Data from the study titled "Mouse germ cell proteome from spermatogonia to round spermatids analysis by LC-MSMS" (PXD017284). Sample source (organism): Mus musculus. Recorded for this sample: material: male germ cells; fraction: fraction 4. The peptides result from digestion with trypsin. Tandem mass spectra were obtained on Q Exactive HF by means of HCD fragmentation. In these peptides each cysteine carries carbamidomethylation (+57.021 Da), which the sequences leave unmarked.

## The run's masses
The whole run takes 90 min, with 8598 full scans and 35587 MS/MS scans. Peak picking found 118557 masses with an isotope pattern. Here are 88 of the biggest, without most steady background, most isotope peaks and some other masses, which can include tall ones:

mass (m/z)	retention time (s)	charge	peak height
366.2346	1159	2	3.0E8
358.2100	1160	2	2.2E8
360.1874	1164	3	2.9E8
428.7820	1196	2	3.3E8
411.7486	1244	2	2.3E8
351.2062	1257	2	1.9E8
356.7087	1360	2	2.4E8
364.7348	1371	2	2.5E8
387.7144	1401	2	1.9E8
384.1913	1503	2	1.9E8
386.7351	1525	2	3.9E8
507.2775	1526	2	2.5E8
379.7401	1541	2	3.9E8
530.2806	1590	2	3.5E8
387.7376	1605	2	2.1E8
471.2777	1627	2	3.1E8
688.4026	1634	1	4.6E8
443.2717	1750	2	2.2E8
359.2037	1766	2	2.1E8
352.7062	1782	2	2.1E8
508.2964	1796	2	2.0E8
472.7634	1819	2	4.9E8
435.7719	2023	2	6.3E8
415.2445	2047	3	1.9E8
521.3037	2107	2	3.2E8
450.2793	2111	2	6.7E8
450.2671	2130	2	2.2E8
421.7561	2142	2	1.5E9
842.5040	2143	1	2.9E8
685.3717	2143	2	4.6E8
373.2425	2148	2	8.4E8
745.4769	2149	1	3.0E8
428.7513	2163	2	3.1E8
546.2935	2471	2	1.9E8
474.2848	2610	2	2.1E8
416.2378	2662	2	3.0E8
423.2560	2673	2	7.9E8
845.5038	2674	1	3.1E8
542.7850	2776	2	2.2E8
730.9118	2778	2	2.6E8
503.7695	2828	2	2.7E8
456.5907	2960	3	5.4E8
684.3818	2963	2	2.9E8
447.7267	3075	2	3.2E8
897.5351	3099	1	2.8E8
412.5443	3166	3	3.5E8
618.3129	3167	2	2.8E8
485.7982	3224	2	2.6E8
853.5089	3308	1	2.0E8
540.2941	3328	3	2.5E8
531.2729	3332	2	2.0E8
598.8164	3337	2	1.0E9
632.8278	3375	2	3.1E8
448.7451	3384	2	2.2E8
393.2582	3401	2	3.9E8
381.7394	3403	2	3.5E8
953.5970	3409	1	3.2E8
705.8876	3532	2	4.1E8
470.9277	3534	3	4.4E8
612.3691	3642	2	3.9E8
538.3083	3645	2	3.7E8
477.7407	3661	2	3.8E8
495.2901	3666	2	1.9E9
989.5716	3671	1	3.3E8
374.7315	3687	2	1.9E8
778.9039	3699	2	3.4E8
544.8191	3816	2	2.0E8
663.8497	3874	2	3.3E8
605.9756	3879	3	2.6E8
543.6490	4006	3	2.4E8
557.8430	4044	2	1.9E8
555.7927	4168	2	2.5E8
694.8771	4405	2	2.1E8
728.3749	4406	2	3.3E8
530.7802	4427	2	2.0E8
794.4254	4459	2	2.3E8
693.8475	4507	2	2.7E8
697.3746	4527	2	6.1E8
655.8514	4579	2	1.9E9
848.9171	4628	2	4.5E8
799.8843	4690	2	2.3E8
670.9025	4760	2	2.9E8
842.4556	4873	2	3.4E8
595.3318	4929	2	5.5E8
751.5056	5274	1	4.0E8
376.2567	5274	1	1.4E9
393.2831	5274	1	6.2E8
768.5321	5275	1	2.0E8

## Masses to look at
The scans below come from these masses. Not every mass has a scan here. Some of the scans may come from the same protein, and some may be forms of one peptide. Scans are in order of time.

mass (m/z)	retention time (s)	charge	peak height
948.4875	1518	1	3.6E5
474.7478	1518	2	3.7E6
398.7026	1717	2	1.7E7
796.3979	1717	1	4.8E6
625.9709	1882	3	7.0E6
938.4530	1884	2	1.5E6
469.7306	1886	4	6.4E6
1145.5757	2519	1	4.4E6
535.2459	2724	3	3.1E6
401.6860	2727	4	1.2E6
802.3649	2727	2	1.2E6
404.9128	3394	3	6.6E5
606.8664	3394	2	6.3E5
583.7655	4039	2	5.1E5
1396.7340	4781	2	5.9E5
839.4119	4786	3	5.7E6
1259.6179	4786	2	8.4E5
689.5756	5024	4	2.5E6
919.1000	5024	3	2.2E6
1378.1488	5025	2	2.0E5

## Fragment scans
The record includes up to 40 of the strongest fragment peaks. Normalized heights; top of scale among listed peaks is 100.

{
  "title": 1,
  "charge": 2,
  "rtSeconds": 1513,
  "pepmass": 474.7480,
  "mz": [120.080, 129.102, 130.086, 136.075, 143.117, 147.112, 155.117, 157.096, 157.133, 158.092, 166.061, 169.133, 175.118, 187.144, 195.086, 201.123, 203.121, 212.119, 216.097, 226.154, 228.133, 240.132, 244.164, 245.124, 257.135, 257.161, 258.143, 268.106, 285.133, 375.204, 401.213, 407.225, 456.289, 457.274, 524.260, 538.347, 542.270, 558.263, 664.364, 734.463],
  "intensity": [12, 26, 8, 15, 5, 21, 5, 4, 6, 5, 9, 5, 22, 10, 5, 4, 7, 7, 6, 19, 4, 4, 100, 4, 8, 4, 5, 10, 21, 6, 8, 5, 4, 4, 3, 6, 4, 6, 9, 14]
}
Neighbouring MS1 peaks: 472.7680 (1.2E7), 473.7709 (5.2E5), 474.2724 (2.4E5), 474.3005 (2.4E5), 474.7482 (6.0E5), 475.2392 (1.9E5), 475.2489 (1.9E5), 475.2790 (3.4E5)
Ions assigned:
immonium F 120.08
y1-H2O 129.10
y1-NH3 130.09
immonium Y 136.08
y1 147.11
internal HG 195.09
internal SI 201.12
y2-H2O 226.15
internal GSI-H2O 240.13
y2 244.16
internal GSI 258.14
b2 285.13
y7^2 401.21
y3 407.23
b5-H2O 524.26
b5 542.27
y6 664.36
Best match: FHGSIYPK
Probability: 99%
Source protein: Oxysterol-binding protein-related protein 1 (Osbpl1a, Q91XL9) (or a close relative)

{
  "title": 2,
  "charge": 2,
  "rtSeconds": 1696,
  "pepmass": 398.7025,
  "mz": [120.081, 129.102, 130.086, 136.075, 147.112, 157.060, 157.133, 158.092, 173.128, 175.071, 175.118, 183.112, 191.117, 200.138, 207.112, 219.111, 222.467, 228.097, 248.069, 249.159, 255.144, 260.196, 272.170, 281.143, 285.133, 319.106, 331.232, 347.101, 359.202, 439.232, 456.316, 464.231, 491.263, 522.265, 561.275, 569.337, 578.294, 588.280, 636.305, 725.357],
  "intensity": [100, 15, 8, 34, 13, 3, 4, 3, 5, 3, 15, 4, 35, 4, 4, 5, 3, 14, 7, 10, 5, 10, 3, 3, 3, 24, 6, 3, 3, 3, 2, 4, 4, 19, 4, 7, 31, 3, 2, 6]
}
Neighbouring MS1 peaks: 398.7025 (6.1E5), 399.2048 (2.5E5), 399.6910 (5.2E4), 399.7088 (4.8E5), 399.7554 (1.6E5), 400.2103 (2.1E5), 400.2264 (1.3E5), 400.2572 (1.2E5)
Ions assigned:
immonium F 120.08
y1-H2O 129.10
y1-NH3 130.09
y1 147.11
a2 191.12
b2 219.11
internal SC 248.07
y2 260.20
internal SCA 319.11
y3 331.23
y4 491.26
y5 578.29
y6 725.36
Best match: AFSCALK
Probability: 99%
Source protein: WD repeat and HMG-box DNA-binding protein 1 (Wdhd1, P59328)

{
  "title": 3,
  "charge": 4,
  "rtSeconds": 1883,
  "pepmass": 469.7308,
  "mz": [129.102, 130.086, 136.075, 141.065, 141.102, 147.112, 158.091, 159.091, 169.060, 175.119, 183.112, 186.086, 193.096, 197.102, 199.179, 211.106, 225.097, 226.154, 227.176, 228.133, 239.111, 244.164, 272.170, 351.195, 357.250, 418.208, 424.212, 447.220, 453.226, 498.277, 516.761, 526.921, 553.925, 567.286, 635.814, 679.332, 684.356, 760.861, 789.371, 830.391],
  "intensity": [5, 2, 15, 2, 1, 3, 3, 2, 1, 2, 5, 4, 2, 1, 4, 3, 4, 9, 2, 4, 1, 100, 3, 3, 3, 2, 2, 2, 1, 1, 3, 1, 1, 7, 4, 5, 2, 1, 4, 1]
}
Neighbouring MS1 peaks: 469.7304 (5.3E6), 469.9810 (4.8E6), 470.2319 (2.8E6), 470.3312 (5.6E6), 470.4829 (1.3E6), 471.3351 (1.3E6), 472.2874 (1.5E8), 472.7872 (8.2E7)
Ions assigned:
immonium Y 136.08
y1-NH3 158.09
immonium W 159.09
y1 175.12
b2-NH3 211.11
b2 228.13
y2 272.17
y5^2 351.20
y10^3 424.21
y11^3 453.23
y4-NH3 498.28
y8^2 516.76
y9^2 567.29
y10^2 635.81
y11^2 679.33
y5-NH3 684.36
y12^2 760.86
y13^2 789.37
Best match: LNAGYSHTTTEWSRPR
Probability: 99%
Source protein: WD repeat and HMG-box DNA-binding protein 1 (Wdhd1, P59328)

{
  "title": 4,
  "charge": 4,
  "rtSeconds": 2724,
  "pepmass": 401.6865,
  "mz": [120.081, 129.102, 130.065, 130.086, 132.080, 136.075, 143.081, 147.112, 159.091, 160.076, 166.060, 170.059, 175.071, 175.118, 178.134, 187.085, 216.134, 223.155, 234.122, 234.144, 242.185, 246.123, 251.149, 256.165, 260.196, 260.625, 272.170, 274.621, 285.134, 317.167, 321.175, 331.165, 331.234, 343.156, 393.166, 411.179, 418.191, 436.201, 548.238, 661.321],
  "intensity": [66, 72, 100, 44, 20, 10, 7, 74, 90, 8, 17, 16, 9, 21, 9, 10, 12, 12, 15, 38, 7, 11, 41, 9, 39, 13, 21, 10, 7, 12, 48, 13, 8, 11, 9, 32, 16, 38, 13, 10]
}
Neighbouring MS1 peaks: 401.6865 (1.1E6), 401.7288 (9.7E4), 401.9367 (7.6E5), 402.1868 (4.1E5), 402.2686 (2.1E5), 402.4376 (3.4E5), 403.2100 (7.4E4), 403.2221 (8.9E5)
Ions assigned:
immonium F 120.08
y1-H2O 129.10
y1-NH3 130.09
y1 147.11
immonium W 159.09
internal SS 175.07
y2-H2O 216.13
a2 223.16
y2 234.14
b2 251.15
internal HF 285.13
y3 321.18
b5^2 331.17
b3-H2O 393.17
b3 411.18
y4-H2O 418.19
y4 436.20
internal HCLH 548.24
b5 661.32
Best match: LHCLHFSSWDSSK
Probability: 99%
Source protein: WD repeat and HMG-box DNA-binding protein 1 (Wdhd1, P59328)

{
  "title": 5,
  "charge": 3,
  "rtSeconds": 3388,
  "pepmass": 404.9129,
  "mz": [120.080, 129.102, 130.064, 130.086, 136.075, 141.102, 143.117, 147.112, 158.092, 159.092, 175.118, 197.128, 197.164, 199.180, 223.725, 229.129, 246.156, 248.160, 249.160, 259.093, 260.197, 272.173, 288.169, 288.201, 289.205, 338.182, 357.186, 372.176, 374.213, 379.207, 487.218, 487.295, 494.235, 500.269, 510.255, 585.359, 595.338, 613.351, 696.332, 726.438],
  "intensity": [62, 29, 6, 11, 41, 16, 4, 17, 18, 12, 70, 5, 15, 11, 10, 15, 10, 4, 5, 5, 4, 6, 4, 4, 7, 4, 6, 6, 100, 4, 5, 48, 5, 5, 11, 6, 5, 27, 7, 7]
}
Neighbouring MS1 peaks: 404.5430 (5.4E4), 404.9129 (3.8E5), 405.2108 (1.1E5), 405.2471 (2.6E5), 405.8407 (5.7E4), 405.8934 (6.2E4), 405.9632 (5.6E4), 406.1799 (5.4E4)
Ions assigned:
y1-NH3 158.09
y1 175.12
y2-NH3 229.13
y2 246.16
internal EE 259.09
y4-NH3 357.19
internal LEE 372.18
y4 374.21
y5 487.30
b4 500.27
a5 585.36
b5-H2O 595.34
b5 613.35
b6 726.44
Best match: KLEELLLGAAR
Probability: 99%
Source protein: Oxysterol-binding protein-related protein 1 (Osbpl1a, Q91XL9)

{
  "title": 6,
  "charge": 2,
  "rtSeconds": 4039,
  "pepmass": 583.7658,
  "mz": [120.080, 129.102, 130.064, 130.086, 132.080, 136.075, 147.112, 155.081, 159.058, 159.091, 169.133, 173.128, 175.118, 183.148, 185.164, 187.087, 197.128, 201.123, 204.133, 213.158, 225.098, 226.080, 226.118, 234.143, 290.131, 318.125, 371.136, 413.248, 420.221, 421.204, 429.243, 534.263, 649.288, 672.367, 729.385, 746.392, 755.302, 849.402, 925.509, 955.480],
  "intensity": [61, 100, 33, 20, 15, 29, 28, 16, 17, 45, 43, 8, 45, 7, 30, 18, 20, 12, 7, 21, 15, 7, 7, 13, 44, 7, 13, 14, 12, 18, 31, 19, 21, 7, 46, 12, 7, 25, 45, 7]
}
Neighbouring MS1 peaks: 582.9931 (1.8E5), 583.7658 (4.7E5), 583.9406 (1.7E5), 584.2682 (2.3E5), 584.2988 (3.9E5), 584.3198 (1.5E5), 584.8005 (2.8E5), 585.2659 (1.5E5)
Ions assigned:
y1-H2O 129.10
y1-NH3 130.09
y1 147.11
immonium W 159.09
y2 234.14
a2 290.13
b2 318.13
y3 420.22
y4 534.26
y5 649.29
y7 849.40
Best match: MWSLN[Deamidated]NWSK
Probability: 95%
Source protein: U3 small nucleolar RNA-associated protein 25 homolog (Utp25, Q8BTT6)

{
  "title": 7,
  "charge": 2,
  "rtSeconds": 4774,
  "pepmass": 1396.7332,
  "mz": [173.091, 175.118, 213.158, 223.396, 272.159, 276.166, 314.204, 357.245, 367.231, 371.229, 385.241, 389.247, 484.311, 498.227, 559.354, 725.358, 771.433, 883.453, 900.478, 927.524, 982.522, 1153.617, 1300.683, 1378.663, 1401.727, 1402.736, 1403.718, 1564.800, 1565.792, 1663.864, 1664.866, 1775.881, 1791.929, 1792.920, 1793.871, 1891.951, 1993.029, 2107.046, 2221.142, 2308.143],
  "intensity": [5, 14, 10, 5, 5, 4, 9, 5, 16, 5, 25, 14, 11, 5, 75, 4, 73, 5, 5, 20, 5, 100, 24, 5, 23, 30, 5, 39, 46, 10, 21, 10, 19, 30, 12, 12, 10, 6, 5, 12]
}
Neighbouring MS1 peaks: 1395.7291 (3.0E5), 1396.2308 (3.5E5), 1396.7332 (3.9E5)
Ions assigned:
internal TA 173.09
y1 175.12
b2 213.16
internal VTA 272.16
y2 276.17
b3 314.20
a4 357.25
b4-H2O 367.23
internal VTAV 371.23
b4 385.24
y3 389.25
b5 484.31
y5 559.35
y7 771.43
b9-NH3 883.45
b9 900.48
y9 927.52
b10-NH3 982.52
y11 1153.62
y12 1300.68
y13 1401.73
y13 13C 1402.74
y14 1564.80
y14 13C 1565.79
y15 1663.86
y15 13C 1664.87
y16 1791.93
y16 13C 1792.92
Best match: LVTAVSNNTVQVYTFPEGVPDGILTR selected as M+2
Probability: 70%
Also possible: LVTAVSNNTVQ[Deamidated]VYTFPEGVPDGILTR selected as M+1 (25%)
Deamidation and a 13C precursor both add about 1 Da.
Source protein: WD repeat and HMG-box DNA-binding protein 1 (Wdhd1, P59328)

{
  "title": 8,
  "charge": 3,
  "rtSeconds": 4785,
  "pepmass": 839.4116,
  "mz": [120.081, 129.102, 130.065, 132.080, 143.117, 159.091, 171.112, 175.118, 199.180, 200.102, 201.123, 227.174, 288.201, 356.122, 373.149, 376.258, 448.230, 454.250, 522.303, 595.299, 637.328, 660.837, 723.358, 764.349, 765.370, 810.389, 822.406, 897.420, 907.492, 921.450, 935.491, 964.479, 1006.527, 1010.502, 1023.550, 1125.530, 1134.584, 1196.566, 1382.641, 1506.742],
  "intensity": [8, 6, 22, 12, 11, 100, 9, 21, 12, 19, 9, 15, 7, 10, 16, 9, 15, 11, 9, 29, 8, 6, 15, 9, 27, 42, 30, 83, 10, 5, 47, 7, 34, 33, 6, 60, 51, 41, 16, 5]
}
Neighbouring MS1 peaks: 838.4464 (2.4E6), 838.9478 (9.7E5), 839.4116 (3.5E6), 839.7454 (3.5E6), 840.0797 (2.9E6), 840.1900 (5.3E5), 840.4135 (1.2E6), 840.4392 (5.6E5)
Ions assigned:
immonium F 120.08
a2 143.12
immonium W 159.09
b2 171.11
y1 175.12
internal AQ 200.10
internal VT 201.12
y2 288.20
internal WAD 373.15
y3 448.23
b5 522.30
y4 595.30
b6 637.33
b12^2 660.84
y5 723.36
y6 810.39
b8 822.41
y7 897.42
a9 907.49
b9 935.49
b10 1006.53
y8 1010.50
y9 1125.53
b11 1134.58
y10 1196.57
y11 1382.64
Best match: AVTLHDQGIAQWADLSSQFCLR
Probability: 99%
Source protein: Ubiquitin-like modifier-activating enzyme 1 Y (Uba1y, P31254)

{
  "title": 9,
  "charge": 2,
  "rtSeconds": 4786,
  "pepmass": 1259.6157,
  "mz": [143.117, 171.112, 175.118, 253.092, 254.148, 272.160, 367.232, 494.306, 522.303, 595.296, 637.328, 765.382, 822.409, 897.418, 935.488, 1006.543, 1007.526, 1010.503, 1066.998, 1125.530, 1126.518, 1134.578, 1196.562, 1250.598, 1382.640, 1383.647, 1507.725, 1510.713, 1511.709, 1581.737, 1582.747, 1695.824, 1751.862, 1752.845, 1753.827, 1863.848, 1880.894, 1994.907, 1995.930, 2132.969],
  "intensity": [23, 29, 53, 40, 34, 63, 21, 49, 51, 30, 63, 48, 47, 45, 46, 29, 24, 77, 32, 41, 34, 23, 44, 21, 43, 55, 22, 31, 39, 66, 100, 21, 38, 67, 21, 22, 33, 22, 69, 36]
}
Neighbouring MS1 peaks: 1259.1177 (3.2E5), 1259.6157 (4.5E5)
Ions assigned:
a2 143.12
b2 171.11
y1 175.12
internal HD 253.09
b3-H2O 254.15
b3 272.16
b4-H2O 367.23
a5 494.31
b5 522.30
y4 595.30
b6 637.33
b7 765.38
b8 822.41
y7 897.42
b9 935.49
b10 1006.54
y8 1010.50
y18^2 1067.00
y9 1125.53
y10 1196.56
parent-NH3^2 1250.60
y11 1382.64
y11 13C 1383.65
b14 1507.73
y12 1511.71
y13 1582.75
y14 1695.82
y15 1752.85
y16-NH3 1863.85
y16 1880.89
y17 1995.93
y18 2132.97
Best match: AVTLHDQGIAQ[Deamidated]WADLSSQFCLR selected as M+1
Probability: 45%
Also possible: AVTLHDQGIAQWADLSSQFCLR selected as M+2 (45%)
Deamidation and a 13C precursor both add about 1 Da.
Source protein: Ubiquitin-like modifier-activating enzyme 1 Y (Uba1y, P31254)

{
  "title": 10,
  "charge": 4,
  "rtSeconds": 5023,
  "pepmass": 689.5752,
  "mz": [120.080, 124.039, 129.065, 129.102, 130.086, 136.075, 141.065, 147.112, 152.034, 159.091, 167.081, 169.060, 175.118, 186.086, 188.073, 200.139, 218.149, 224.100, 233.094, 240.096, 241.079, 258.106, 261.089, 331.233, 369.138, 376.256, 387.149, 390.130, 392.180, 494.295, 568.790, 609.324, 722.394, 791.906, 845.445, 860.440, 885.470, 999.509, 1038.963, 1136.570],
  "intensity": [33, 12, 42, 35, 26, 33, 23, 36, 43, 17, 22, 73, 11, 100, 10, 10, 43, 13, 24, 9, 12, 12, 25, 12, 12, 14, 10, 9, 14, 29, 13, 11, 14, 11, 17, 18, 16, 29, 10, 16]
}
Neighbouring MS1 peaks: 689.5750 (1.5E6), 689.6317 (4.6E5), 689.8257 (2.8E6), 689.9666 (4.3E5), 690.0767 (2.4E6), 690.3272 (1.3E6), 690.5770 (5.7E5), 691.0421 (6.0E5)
Ions assigned:
immonium F 120.08
y1-H2O 129.10
y1-NH3 130.09
immonium Y 136.08
y1 147.11
immonium W 159.09
b2-NH3 169.06
b2 186.09
y2-H2O 200.14
y2 218.15
internal ME-CO 233.09
internal EQ-H2O 240.10
internal EQ 258.11
internal ME 261.09
y3 331.23
internal EEQ-H2O 369.14
internal EEQ 387.15
internal MEE 390.13
internal YLD 392.18
y4 494.30
y9^2 568.79
y5 609.32
y13^2 791.91
y14^2 860.44
y7 885.47
y8 999.51
y9 1136.57
Best match: GQMEEQFWHSVLFHNYLDYLAK
Probability: 99%
Source protein: WD repeat and HMG-box DNA-binding protein 1 (Wdhd1, P59328)

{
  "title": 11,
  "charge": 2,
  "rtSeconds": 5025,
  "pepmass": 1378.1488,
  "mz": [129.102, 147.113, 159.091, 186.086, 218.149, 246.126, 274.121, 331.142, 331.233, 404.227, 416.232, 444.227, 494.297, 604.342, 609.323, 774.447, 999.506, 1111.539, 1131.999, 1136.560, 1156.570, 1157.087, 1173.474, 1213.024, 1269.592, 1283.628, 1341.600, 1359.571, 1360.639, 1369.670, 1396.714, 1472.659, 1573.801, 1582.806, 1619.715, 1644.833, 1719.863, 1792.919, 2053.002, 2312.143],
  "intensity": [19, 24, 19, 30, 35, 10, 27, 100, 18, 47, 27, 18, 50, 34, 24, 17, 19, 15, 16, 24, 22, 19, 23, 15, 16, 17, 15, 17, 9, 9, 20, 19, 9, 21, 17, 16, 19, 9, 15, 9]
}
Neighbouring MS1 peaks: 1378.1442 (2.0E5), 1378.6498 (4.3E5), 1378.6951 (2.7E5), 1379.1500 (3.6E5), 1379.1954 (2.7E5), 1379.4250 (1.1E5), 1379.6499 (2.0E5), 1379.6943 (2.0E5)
Same neutral mass as scan 10, in a different charge state and at about the same time. Shared peaks include scan 10's b2, y1, y2, y3, y4, y5, y8 and y9.
Ions assigned:
y1-H2O 129.10
y1 147.11
immonium W 159.09
b2 186.09
y2 218.15
y3 331.23
y4 494.30
y5 609.32
y8 999.51
y9 1136.56
b9 1173.47
b19^2 1213.02
b20^2 1269.59
y10 1283.63
b11 1359.57
y11 1396.71
b12 1472.66
y13 1582.81
b13 1619.72
y14 1719.86
y16 2053.00
Best match: GQMEEQFWHSVLFHNYLDYLAK
Probability: 99%
Source protein: WD repeat and HMG-box DNA-binding protein 1 (Wdhd1, P59328)

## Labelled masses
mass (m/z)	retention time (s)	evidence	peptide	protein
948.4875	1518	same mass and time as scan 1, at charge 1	FHGSIYPK	Osbpl1a (or a close relative)
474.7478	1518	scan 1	FHGSIYPK	Osbpl1a (or a close relative)
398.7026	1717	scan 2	AFSCALK	Wdhd1
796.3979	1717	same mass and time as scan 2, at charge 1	AFSCALK	Wdhd1
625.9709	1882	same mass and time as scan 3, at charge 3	LNAGYSHTTTEWSRPR	Wdhd1
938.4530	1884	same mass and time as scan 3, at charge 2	LNAGYSHTTTEWSRPR	Wdhd1
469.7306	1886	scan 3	LNAGYSHTTTEWSRPR	Wdhd1
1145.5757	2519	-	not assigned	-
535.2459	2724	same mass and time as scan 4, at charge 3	LHCLHFSSWDSSK	Wdhd1
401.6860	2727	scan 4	LHCLHFSSWDSSK	Wdhd1
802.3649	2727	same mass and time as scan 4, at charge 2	LHCLHFSSWDSSK	Wdhd1
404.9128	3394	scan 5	KLEELLLGAAR	Osbpl1a
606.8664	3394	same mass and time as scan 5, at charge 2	KLEELLLGAAR	Osbpl1a
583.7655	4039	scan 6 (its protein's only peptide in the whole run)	MWSLN[Deamidated]NWSK	Utp25 (rests on one peptide)
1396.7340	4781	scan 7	LVTAVSNNTVQVYTFPEGVPDGILTR selected as M+2 (uncertain)	Wdhd1
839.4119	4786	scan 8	AVTLHDQGIAQWADLSSQFCLR	Uba1y
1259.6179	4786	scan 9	AVTLHDQGIAQ[Deamidated]WADLSSQFCLR selected as M+1 (uncertain)	Uba1y
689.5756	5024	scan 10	GQMEEQFWHSVLFHNYLDYLAK	Wdhd1
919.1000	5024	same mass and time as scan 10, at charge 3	GQMEEQFWHSVLFHNYLDYLAK	Wdhd1
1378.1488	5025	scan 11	GQMEEQFWHSVLFHNYLDYLAK	Wdhd1

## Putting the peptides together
- Scans 1 and 5: 2 peptides of Oxysterol-binding protein-related protein 1 (Osbpl1a, Q91XL9). These scans cover residues 140-150 and 669-676 of its 950 residues. 1 of the peptides could also come from a close relative.
- Scans 2, 3, 4, 7, 10 and 11: 5 peptides of WD repeat and HMG-box DNA-binding protein 1 (Wdhd1, P59328). These scans cover residues 57-63, 67-92, 504-516, 716-737 and 833-848 of its 1117 residues.